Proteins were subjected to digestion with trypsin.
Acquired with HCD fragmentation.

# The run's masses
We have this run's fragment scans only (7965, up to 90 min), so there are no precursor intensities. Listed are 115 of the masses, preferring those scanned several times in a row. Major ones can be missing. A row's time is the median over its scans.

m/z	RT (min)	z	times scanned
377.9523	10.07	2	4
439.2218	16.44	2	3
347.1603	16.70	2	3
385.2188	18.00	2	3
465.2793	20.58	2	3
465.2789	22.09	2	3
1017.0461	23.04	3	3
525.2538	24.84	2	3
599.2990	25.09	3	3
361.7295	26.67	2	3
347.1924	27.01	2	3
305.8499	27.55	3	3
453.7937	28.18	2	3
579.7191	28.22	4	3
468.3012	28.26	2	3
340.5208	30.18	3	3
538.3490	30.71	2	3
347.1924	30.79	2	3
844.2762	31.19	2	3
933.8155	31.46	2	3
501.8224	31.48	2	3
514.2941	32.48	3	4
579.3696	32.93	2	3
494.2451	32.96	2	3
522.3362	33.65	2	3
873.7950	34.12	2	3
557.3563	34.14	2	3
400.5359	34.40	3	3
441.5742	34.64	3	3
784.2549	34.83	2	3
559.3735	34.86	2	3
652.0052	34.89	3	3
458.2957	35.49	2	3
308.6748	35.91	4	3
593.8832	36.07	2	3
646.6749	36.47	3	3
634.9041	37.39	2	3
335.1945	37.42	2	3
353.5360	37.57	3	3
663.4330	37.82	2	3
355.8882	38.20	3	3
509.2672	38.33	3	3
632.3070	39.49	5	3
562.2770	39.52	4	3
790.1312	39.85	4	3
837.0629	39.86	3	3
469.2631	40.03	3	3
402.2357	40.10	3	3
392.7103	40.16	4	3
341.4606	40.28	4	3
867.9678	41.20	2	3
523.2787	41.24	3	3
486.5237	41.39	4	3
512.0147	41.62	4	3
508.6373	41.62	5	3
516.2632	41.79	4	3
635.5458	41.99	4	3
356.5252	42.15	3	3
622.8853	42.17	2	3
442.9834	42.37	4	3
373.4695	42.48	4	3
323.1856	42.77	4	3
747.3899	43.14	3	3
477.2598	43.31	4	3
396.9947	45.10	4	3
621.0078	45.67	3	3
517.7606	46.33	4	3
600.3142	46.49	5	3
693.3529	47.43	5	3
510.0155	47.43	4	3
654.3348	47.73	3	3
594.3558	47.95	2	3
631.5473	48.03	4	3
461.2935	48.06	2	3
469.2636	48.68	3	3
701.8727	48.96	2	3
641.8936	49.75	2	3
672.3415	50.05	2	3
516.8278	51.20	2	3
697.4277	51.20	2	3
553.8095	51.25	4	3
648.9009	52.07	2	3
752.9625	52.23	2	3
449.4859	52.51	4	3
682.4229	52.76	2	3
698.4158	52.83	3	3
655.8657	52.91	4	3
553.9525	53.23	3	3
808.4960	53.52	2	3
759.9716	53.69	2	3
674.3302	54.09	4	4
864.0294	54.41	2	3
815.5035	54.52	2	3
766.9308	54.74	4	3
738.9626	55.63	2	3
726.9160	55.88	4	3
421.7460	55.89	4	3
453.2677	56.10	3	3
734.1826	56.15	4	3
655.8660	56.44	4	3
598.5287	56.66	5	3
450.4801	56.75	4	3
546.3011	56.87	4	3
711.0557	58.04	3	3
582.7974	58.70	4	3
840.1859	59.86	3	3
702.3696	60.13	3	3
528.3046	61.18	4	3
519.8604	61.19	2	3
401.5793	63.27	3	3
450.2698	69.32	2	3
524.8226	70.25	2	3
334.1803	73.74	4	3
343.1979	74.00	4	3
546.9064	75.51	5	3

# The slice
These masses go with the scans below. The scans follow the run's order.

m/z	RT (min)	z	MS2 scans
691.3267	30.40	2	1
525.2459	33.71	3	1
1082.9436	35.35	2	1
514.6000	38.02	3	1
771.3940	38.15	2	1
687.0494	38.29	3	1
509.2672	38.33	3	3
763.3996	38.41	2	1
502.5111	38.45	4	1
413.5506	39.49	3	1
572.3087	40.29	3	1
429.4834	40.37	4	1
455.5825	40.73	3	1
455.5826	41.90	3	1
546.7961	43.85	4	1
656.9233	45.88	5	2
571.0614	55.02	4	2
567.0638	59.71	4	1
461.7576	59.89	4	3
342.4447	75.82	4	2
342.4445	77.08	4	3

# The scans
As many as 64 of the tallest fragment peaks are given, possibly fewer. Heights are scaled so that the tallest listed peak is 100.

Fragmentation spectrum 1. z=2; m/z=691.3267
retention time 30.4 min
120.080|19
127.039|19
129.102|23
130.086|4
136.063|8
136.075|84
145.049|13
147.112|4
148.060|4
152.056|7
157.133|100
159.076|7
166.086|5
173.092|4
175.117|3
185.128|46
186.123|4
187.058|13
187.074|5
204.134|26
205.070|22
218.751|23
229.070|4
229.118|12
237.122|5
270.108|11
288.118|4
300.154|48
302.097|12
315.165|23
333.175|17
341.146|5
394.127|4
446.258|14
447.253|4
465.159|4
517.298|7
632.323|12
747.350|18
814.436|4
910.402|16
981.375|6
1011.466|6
Annotated peaks:
147.112  y1 +K
204.134  y2 +G
333.175  y3 +E
446.258  y4 +L
517.298  y5 +A
632.323  y6 +D
747.350  y7 +D
1011.466  y9 +TY
185.128  b2 +AL
300.154  b3 +D
129.102  y1-H2O
130.086  y1-NH3
186.123  y2-H2O
315.165  y3-H2O
157.133  a2
173.092  int(AT)
229.118  int(LD)
270.108  int(DAT-H2O)
288.118  int(DAT)
302.097  int(DDA)
465.159  int(YDDA)
136.075  Y immonium
Candidate: ALDATYDDALEGK (confident)

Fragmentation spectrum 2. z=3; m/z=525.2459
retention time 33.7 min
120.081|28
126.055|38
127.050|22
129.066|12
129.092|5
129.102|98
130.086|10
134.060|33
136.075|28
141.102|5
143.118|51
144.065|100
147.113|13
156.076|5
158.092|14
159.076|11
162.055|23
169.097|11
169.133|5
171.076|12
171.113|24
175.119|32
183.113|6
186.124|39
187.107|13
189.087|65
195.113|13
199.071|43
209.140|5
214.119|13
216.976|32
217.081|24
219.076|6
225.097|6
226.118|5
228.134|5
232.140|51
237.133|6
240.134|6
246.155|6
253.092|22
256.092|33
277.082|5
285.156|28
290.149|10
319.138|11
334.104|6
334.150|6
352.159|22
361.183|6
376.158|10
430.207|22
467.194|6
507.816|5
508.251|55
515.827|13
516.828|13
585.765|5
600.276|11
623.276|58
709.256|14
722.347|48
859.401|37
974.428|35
Annotated peaks: nothing assigned
Candidate: no reliable match

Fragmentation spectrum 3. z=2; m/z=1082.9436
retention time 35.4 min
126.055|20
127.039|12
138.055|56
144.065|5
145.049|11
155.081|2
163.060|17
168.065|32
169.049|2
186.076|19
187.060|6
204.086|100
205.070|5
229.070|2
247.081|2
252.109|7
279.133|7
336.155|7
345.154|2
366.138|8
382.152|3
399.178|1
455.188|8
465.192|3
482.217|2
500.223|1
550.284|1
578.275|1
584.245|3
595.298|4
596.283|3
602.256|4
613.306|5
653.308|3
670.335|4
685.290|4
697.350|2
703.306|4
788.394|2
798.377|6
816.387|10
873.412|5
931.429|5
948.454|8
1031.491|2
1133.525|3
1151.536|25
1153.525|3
Annotated peaks: nothing assigned
Candidate: no confident match

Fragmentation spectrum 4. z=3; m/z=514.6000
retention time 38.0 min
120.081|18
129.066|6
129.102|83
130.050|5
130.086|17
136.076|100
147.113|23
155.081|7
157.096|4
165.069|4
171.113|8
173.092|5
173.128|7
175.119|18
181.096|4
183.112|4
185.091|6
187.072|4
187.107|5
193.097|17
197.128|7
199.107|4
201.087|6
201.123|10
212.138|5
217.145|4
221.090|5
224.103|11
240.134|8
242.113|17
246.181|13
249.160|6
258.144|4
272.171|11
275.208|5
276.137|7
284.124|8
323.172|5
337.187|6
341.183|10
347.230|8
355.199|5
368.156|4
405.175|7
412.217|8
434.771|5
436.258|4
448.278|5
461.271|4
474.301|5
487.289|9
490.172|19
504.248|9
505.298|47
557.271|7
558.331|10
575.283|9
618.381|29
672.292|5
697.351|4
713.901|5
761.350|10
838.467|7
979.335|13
Annotated peaks:
147.113  y1 +K
246.181  y2 +V
347.230  y3 +T
448.278  y4 +T
505.298  y5 +G
618.381  y6 +L
838.467  y8 +GY
276.137  b2 +M[Oxidation]K
504.248  b4 +EV
575.283  b5 +A
761.350  b7 +EG
129.102  y1-H2O
130.086  y1-NH3
487.289  y5-H2O
212.138  b2-CH4SO
341.183  b3-CH4SO
557.271  b5-H2O
697.351  b7-CH4SO
171.113  int(VA)
173.092  int(AE-CO)
173.128  int(TV-CO)
183.112  int(TV-H2O)
187.072  int(EG)
193.097  int(GY-CO)
201.087  int(AE)
201.123  int(TV)
221.090  int(GY)
240.134  int(KE-H2O)
258.144  int(KE)
136.076  Y immonium
Candidate: M[Oxidation]KEVAEGYLGTTVK (confident)

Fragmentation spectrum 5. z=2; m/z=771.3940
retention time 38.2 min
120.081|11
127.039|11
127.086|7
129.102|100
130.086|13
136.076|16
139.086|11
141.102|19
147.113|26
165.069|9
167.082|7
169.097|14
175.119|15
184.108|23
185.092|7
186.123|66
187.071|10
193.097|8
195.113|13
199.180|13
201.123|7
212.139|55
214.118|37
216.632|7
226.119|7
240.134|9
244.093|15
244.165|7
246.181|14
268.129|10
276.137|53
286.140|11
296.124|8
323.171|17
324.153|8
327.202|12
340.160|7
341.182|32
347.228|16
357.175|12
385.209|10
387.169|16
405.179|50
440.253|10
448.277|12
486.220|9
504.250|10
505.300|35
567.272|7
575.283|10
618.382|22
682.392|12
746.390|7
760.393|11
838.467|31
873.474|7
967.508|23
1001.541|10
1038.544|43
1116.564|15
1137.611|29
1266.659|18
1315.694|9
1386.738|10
The same neutral mass as scan 4, in a different charge state and at about the same time. Recurring here: scan 4's b5, y1, y2, y3, y4, y5, y6 and y8.
Annotated peaks:
147.113  y1 +K
246.181  y2 +V
347.228  y3 +T
448.277  y4 +T
505.300  y5 +G
618.382  y6 +L
838.467  y8 +GY
967.508  y9 +E
1038.544  y10 +A
1137.611  y11 +V
1266.659  y12 +E
276.137  b2 +M[Oxidation]K
405.179  b3 +E
504.250  b4 +V
575.283  b5 +A
129.102  y1-H2O
130.086  y1-NH3
212.139  b2-CH4SO
341.182  b3-CH4SO
387.169  b3-H2O
440.253  b4-CH4SO
357.175  int(VAEG)
136.076  Y immonium
Candidate: M[Oxidation]KEVAEGYLGTTVK (confident)
Likely interfering peptide: NVILENEIAAKDQLTEQVQR (3+, m/z 771.08): y1 175.119, b2 214.118, b3 327.202, y6 760.393, y7 873.474, y8 1001.541, y9 1116.564, y11 1315.694, y12 1386.738

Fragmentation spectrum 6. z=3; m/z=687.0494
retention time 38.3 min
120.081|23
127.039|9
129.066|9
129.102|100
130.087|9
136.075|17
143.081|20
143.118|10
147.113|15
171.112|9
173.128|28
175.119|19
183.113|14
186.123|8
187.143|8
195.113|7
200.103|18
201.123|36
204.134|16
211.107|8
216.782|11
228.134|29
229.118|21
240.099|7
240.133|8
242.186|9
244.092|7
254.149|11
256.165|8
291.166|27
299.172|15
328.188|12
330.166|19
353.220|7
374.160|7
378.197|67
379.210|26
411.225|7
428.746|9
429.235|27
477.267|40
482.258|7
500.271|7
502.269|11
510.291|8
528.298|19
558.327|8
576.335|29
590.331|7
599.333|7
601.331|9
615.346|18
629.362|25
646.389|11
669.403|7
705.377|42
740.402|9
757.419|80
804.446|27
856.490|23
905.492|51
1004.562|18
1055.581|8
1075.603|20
Annotated peaks:
147.113  y1 +K
204.134  y2 +G
291.166  y3 +S
378.197  y4 +S
477.267  y5 +V
576.335  y6 +V
705.377  y7 +E
804.446  y8 +V
905.492  y9 +T
1004.562  y10 +V
1075.603  y11 +A
143.081  b2 +AA
256.165  b3 +L
558.327  b6 +KSS
629.362  b7 +A
757.419  b8 +Q
379.210  b8++
856.490  b9 +V
428.746  b9++
1055.581  b11 +QA
528.298  b11++
129.102  y1-H2O
130.087  y1-NH3
186.123  y2-H2O
143.118  int(AV-CO)
171.112  int(AV)
173.128  int(VT-CO)
183.113  int(VT-H2O)
200.103  int(AQ)
201.123  int(VT)
211.107  int(VE-H2O)
228.134  int(QV)
229.118  int(VE)
242.186  int(LK)
299.172  int(AQV)
328.188  int(VEV)
330.166  int(TVE)
429.235  int(VTVE)
Candidate: AALKSSAQVQAVTVEVVSSGK (confident)

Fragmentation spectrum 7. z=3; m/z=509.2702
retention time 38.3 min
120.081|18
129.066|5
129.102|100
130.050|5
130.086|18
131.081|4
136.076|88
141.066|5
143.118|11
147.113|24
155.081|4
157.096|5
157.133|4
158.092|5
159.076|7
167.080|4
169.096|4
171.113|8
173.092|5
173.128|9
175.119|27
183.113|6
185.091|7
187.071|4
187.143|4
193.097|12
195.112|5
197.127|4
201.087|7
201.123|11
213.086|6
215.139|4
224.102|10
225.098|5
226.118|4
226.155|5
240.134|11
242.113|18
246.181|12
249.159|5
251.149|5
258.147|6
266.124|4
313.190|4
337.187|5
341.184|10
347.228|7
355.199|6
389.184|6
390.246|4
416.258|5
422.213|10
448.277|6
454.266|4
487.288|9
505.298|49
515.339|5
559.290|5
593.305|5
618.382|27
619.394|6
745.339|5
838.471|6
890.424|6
Against scan 5, the neutral mass is about 15.98 Da lighter. The peaks in common include that scan's y1, y2, y3, y4, y5, y6 and y8. Shifted by that mass: that scan's b3 to 389.184, b5 to 559.290.
Annotated peaks:
147.113  y1 +K
246.181  y2 +V
347.228  y3 +T
448.277  y4 +T
505.298  y5 +G
618.382  y6 +L
838.471  y8 +GY
389.184  b3 +MKE
559.290  b5 +VA
129.102  y1-H2O
130.086  y1-NH3
487.288  y5-H2O
136.076  Y immonium
Candidate: MKEVAEGYLGTTVK (confident)

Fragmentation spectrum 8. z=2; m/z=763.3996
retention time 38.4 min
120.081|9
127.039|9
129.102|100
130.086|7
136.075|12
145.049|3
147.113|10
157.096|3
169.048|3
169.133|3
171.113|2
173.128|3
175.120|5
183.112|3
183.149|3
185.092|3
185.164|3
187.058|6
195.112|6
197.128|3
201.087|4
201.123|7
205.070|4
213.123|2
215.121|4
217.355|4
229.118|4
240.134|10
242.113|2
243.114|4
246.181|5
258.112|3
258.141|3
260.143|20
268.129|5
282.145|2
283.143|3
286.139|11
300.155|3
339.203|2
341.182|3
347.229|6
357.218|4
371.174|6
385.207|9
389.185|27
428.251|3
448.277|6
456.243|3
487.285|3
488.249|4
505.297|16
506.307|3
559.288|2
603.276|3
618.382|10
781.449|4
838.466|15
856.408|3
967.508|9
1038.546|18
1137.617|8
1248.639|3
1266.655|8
Same neutral mass as scan 7, at another charge and at about the same time. Recurring here: that scan's b5, y1, y2, y3, y4, y5, y6 and y8.
Annotated peaks:
147.113  y1 +K
246.181  y2 +V
347.229  y3 +T
448.277  y4 +T
505.297  y5 +G
618.382  y6 +L
781.449  y7 +Y
838.466  y8 +G
967.508  y9 +E
1038.546  y10 +A
1137.617  y11 +V
1266.655  y12 +E
260.143  b2 +MK
389.185  b3 +E
488.249  b4 +V
559.288  b5 +A
129.102  y1-H2O
130.086  y1-NH3
487.285  y5-H2O
1248.639  y12-H2O
243.114  b2-NH3
371.174  b3-H2O
171.113  int(VA)
173.128  int(TV-CO)
183.112  int(TV-H2O)
201.087  int(AE)
201.123  int(TV)
229.118  int(EV)
282.145  int(EVA-H2O)
300.155  int(EVA)
428.251  int(KEVA)
136.075  Y immonium
Candidate: MKEVAEGYLGTTVK (confident)

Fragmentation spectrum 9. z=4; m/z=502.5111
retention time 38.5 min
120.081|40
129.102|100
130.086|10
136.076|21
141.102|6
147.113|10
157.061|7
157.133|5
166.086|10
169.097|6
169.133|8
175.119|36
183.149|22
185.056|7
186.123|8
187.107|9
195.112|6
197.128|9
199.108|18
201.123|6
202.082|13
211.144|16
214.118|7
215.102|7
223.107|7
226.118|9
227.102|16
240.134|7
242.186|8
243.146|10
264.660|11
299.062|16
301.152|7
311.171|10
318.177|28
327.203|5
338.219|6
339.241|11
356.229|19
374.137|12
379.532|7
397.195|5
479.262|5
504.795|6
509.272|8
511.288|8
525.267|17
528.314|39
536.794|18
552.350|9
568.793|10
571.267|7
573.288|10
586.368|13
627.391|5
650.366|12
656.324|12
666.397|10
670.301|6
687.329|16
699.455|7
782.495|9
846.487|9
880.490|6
Annotated peaks:
175.119  y1 +R
650.366  y5
568.793  y9++
379.532  y9+++
242.186  b2 +LK
687.329  b6
586.368  y5-CH4SO
699.455  y6-CH4SO
846.487  y7-CH4SO
536.794  y9-CH4SO++
670.301  b6-NH3
Candidate: LKDSNELAPEM[Oxidation]ISM[Oxidation]IKR (probable)

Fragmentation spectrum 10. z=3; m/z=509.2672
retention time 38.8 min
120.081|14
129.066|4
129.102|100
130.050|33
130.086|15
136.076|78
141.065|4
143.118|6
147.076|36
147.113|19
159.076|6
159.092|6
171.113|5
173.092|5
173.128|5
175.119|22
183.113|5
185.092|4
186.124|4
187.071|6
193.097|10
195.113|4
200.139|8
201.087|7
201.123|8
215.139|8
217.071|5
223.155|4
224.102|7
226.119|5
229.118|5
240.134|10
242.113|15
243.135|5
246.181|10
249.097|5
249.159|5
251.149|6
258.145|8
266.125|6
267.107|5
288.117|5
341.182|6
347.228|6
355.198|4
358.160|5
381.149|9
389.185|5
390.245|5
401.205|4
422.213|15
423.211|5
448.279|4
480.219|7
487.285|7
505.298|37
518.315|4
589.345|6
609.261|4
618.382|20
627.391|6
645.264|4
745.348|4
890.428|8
The same neutral mass as scan 8, at another charge and at about the same time. Recurring here: that scan's b3, y1, y2, y3, y4, y5 and y6.
Annotated peaks:
147.113  y1 +K
246.181  y2 +V
347.228  y3 +T
448.279  y4 +T
505.298  y5 +G
618.382  y6 +L
389.185  b3 +MKE
745.348  b7
129.102  y1-H2O
130.086  y1-NH3
487.285  y5-H2O
136.076  Y immonium
Candidate: MKEVAEGYLGTTVK (confident)

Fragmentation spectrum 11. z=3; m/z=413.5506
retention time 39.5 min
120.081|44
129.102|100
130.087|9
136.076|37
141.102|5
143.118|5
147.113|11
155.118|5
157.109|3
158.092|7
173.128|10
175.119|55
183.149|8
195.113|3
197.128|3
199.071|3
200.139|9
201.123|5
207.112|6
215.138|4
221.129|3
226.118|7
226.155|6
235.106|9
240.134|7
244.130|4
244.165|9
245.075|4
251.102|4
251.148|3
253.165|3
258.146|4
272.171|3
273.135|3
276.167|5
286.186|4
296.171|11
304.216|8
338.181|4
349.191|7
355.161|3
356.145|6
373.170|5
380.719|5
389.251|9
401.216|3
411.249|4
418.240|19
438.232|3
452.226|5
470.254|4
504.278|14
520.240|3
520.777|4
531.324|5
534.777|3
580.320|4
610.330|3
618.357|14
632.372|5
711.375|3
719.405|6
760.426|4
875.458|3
Annotated peaks:
175.119  y1 +R
418.240  y3 +DK
531.324  y4 +I
618.357  y5 +S
719.405  y6 +T
258.146  b2 +KE
373.170  b3 +D
520.240  b4 +F
157.109  y1-H2O
158.092  y1-NH3
286.186  y2-NH3
401.216  y3-NH3
240.134  b2-H2O
355.161  b3-H2O
356.145  b3-NH3
120.081  F immonium
Candidate: KEDFTSIDKR (confident)

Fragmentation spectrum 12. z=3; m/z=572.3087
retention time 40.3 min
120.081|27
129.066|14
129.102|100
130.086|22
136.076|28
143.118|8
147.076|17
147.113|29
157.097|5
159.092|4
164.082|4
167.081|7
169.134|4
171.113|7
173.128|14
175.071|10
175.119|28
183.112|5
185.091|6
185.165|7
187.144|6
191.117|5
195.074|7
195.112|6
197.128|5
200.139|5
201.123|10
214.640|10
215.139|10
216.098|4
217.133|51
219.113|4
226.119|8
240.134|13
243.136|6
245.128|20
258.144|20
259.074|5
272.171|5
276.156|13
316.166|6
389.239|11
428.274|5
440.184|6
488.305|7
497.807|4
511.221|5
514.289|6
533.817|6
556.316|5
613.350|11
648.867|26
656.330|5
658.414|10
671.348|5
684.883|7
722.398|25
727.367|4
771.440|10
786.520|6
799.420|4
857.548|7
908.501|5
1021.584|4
Annotated peaks:
147.113  y1 +K
276.156  y2 +E
389.239  y3 +L
488.305  y4 +V
658.414  y6 +GI
857.548  y8 +AK
497.807  y9++ +H
613.350  y12++ +GSS
648.867  y13++ +A
722.398  y14++ +F
514.289  y15+++ +P
175.071  b2 +SS
129.102  y1-H2O
130.086  y1-NH3
258.144  y2-H2O
147.076  a2
216.098  int(AGS)
316.166  int(PFA)
120.081  F immonium
Candidate: SSPFAGSSHAKGIVLEK (confident)

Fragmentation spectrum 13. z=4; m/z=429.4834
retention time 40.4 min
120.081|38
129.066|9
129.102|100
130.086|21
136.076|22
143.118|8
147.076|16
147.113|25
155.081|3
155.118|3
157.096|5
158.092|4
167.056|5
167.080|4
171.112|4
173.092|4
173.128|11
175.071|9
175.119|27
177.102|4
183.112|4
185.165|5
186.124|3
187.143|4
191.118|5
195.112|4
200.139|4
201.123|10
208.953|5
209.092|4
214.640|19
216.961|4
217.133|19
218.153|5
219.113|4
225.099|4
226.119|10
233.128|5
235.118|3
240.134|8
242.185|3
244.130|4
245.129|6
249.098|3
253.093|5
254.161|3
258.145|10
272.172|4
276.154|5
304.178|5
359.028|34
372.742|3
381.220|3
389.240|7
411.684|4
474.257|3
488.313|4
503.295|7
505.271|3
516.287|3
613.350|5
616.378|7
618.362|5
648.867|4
The same neutral mass as scan 12, in a different charge state and at about the same time. Shared peaks include scan 12's b2, y1, y2, y3, y4, y12++ and y13++.
Annotated peaks:
147.113  y1 +K
276.154  y2 +E
389.240  y3 +L
488.313  y4 +V
613.350  y12++
648.867  y13++ +A
175.071  b2 +SS
129.102  y1-H2O
130.086  y1-NH3
258.145  y2-H2O
147.076  a2
244.130  a3
120.081  F immonium
Candidate: SSPFAGSSHAKGIVLEK (probable)

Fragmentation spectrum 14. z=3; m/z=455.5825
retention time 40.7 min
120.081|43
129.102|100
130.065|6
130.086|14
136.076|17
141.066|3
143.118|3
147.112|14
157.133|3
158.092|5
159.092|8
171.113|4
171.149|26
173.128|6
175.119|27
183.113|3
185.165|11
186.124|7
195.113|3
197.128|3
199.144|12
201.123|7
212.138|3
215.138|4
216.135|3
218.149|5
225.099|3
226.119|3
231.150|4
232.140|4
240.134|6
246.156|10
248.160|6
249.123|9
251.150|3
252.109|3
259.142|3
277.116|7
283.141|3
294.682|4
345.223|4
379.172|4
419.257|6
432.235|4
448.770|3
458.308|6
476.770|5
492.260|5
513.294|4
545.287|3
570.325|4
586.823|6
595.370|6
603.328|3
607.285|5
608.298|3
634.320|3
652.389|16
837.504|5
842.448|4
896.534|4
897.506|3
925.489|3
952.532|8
Annotated peaks:
147.112  y1 +K
248.160  y2 +T
634.320  y6
545.287  y10++
129.102  y1-H2O
130.086  y1-NH3
570.325  y6-CH4SO
896.534  y9-CH4SO
513.294  y10-CH4SO++
259.142  b2-NH3
952.532  b9-H2O
476.770  b9-H2O++
120.081  F immonium
Candidate: KFELGRPAAM[Oxidation]TK (probable)

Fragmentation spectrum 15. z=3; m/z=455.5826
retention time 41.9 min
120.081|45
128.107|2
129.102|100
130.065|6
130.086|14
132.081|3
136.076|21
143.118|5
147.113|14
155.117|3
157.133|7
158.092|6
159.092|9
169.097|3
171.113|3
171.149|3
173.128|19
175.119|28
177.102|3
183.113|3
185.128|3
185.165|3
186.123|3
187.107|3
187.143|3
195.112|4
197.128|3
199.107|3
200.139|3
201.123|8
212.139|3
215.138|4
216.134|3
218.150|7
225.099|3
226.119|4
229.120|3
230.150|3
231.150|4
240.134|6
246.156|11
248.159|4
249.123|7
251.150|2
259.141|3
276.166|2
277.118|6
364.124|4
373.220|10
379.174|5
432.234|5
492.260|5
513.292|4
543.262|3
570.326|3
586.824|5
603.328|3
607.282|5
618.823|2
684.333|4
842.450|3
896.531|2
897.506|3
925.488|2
Annotated peaks:
147.113  y1 +K
248.159  y2 +T
618.823  y11++
276.166  b2 +KF
129.102  y1-H2O
130.086  y1-NH3
230.150  y2-H2O
570.326  y6-CH4SO
896.531  y9-CH4SO
586.824  y11-CH4SO++
259.141  b2-NH3
120.081  F immonium
Candidate: KFELGRPAAM[Oxidation]TK (probable)

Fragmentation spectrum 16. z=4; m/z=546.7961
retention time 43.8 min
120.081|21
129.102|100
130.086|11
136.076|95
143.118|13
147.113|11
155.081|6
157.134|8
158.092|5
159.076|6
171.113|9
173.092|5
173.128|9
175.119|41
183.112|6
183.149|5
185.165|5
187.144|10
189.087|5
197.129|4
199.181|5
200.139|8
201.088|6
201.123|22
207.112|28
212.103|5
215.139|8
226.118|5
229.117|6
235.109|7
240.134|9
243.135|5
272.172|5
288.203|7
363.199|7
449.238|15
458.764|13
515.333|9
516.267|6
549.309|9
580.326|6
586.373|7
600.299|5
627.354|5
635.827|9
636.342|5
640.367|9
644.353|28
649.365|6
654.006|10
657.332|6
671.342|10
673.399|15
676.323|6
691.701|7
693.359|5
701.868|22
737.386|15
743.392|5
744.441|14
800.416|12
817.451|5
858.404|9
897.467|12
Annotated peaks:
175.119  y1 +R
363.199  y3 +ST
676.323  y6 +PTD
800.416  y14++
549.309  b10++
649.365  b12++ +VT
158.092  y1-NH3
240.134  b3-H2O
640.367  b12-H2O++
Candidate: SGLRIGRIEDVTPIPTDSTR isolated at M+1 (possible)

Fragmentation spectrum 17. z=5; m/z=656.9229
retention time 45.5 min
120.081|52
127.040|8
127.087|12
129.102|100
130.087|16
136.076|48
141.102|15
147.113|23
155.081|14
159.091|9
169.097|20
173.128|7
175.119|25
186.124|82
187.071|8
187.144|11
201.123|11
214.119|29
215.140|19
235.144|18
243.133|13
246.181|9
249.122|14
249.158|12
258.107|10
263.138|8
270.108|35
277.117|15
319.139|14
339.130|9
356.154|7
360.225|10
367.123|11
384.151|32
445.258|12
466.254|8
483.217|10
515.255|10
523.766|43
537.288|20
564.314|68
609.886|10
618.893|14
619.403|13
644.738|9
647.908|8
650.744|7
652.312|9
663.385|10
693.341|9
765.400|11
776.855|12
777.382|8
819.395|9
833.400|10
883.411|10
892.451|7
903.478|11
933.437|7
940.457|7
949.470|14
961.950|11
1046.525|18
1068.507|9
Annotated peaks: nothing assigned
Candidate: none found

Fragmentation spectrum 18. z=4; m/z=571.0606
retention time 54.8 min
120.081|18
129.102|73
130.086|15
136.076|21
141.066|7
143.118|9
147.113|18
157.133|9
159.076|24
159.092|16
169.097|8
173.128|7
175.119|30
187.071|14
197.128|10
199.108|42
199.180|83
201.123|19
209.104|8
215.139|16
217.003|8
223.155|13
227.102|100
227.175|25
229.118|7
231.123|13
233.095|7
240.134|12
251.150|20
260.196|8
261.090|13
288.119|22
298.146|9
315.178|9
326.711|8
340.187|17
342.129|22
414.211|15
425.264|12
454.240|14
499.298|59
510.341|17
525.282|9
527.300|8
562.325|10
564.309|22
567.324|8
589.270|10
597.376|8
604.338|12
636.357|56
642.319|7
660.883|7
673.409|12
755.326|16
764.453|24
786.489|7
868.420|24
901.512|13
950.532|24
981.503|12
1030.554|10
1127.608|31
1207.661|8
Annotated peaks:
147.113  y1 +K
260.196  y2 +I
510.341  y4 +HL
673.409  y5 +Y
786.489  y6 +L
901.512  y7 +D
1030.554  y8 +E
1127.608  y9 +P
564.309  y9++
227.175  b2 +IL
597.376  b6
129.102  y1-H2O
130.086  y1-NH3
199.180  a2
340.187  int(PEI)
342.129  int(PED)
414.211  int(LYH)
527.300  int(LYHL)
136.076  Y immonium
Candidate: ILKANGM[Oxidation]APEIPEDLYHLIK (confident)
Likely interfering peptide: LLTGEMEADIGTVWKHPNLR (4+, m/z 570.80): y1 175.119, y4 499.298, y5 636.357, y6 764.453, y7 950.532, y10 1207.661

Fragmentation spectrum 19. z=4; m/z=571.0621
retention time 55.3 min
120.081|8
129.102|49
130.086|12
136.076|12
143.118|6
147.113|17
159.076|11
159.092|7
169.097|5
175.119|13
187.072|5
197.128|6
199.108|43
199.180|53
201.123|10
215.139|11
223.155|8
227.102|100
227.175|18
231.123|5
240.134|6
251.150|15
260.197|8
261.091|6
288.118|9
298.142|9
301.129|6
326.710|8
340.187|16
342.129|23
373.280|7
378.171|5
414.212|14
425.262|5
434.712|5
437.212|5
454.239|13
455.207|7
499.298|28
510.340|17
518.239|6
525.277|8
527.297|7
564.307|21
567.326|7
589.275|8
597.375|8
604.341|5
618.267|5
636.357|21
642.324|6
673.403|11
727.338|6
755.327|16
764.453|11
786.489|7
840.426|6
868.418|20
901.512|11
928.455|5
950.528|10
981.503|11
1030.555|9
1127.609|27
The same precursor as scan 18. The peaks in common include that scan's y2, y4, y5, y6, y7, y8, y9 and y9++.
Annotated peaks:
147.113  y1 +K
260.197  y2 +I
373.280  y3 +L
510.340  y4 +H
673.403  y5 +Y
786.489  y6 +L
901.512  y7 +D
1030.555  y8 +E
1127.609  y9 +P
564.307  y9++
227.175  b2 +IL
597.375  b6
129.102  y1-H2O
130.086  y1-NH3
199.180  a2
298.142  int(APE)
340.187  int(PEI)
342.129  int(PED)
414.212  int(LYH)
527.297  int(LYHL)
136.076  Y immonium
Candidate: ILKANGM[Oxidation]APEIPEDLYHLIK (confident)

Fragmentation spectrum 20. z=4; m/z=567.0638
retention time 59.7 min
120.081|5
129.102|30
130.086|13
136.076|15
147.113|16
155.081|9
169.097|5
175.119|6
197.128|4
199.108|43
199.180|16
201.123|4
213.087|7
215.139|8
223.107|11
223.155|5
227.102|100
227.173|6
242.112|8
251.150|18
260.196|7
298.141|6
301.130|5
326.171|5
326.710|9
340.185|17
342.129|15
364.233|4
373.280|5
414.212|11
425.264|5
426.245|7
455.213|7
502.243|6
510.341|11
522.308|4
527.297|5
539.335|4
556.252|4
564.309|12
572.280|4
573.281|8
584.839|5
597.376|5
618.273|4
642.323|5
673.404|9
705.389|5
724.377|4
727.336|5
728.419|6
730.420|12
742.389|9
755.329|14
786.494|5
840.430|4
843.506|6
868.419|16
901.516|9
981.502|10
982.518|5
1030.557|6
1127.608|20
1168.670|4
Relative to scan 18, this peptide measures about 15.99 Da lighter. Recurring here: that scan's y2, y4, y5, y6, y7, y8, y9 and y9++.
Annotated peaks:
147.113  y1 +K
260.196  y2 +I
373.280  y3 +L
510.341  y4 +H
673.404  y5 +Y
786.494  y6 +L
901.516  y7 +D
1030.557  y8 +E
1127.608  y9 +P
564.309  y9++
227.173  b2 +IL
597.376  b6
728.419  b7 +M
129.102  y1-H2O
130.086  y1-NH3
199.180  a2
298.141  int(APE)
340.185  int(PEI)
342.129  int(PED)
364.233  int(HLI)
414.212  int(LYH)
455.213  int(IPED)
527.297  int(LYHL)
618.273  int(PEDLY)
136.076  Y immonium
Candidate: ILKANGMAPEIPEDLYHLIK (confident)
Likely interfering peptide: LHSFSIGLPGSPDLIAARDVAK (4+, m/z 566.81): b2 251.150, b5 572.280, y7 730.420, b7 742.389, y8 843.506, y11 1168.670

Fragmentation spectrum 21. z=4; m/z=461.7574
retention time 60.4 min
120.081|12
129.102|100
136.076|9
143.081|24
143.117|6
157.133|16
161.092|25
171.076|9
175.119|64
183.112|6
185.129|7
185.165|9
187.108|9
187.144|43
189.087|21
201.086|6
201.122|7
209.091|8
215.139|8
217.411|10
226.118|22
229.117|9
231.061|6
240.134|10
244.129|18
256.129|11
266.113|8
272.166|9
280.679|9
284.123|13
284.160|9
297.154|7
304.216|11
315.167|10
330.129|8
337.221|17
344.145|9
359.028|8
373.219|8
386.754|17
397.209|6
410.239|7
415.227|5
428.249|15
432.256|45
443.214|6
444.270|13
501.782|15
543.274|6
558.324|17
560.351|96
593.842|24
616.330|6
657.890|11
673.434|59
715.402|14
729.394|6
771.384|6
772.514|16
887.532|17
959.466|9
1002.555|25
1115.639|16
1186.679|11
Annotated peaks: nothing assigned
Candidate: not identified

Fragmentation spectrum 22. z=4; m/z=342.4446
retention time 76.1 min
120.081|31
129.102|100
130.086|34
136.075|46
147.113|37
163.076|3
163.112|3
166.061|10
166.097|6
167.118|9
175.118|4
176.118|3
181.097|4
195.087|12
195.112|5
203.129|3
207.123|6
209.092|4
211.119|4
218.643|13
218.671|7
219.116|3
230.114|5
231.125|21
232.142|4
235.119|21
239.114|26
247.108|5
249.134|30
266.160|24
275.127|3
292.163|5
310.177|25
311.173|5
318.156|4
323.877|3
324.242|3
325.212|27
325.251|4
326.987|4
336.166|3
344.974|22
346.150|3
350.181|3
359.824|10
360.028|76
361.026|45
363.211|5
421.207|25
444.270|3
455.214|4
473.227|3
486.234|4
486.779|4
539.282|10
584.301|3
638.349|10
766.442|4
Annotated peaks:
147.113  y1 +K
310.177  y2 +Y
539.282  y4 +TQ
638.349  y5 +V
766.442  y6 +K
266.160  b2 +KH
129.102  y1-H2O
130.086  y1-NH3
292.163  y2-H2O
421.207  y3-NH3
249.134  b2-NH3
350.181  b3-NH3
318.156  int(HTP-H2O)
336.166  int(HTP)
363.211  int(PHK)
473.227  int(HTPH)
136.075  Y immonium
Candidate: KHTPHKVTQYK (confident)

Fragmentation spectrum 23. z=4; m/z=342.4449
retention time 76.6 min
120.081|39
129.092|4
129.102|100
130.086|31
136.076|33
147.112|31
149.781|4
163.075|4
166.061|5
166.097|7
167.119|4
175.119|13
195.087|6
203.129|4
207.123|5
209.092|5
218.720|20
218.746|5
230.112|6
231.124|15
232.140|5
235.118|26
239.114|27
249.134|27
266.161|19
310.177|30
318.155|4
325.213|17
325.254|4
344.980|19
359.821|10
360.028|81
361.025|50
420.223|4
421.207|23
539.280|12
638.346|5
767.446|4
Same precursor as scan 22. Recurring here: scan 22's b2, y1, y2, y4 and y5.
Annotated peaks:
147.112  y1 +K
310.177  y2 +Y
539.280  y4 +TQ
638.346  y5 +V
266.161  b2 +KH
129.102  y1-H2O
130.086  y1-NH3
420.223  y3-H2O
421.207  y3-NH3
249.134  b2-NH3
136.076  Y immonium
Candidate: KHTPHKVTQYK (confident)

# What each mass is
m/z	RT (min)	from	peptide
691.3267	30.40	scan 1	ALDATYDDALEGK
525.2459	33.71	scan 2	unknown
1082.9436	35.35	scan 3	unknown
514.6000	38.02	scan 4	M[Oxidation]KEVAEGYLGTTVK
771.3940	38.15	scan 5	M[Oxidation]KEVAEGYLGTTVK
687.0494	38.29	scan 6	AALKSSAQVQAVTVEVVSSGK
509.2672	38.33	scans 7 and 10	MKEVAEGYLGTTVK
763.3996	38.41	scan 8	MKEVAEGYLGTTVK
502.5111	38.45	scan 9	LKDSNELAPEM[Oxidation]ISM[Oxidation]IKR
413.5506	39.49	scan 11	KEDFTSIDKR
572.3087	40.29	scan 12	SSPFAGSSHAKGIVLEK
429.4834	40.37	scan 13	SSPFAGSSHAKGIVLEK
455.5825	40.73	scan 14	KFELGRPAAM[Oxidation]TK
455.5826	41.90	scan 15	KFELGRPAAM[Oxidation]TK
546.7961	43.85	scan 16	SGLRIGRIEDVTPIPTDSTR isolated at M+1 (uncertain)
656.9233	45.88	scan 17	unknown
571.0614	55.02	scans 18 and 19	ILKANGM[Oxidation]APEIPEDLYHLIK
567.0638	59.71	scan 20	ILKANGMAPEIPEDLYHLIK
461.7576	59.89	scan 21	unknown
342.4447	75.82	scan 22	KHTPHKVTQYK
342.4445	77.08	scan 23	KHTPHKVTQYK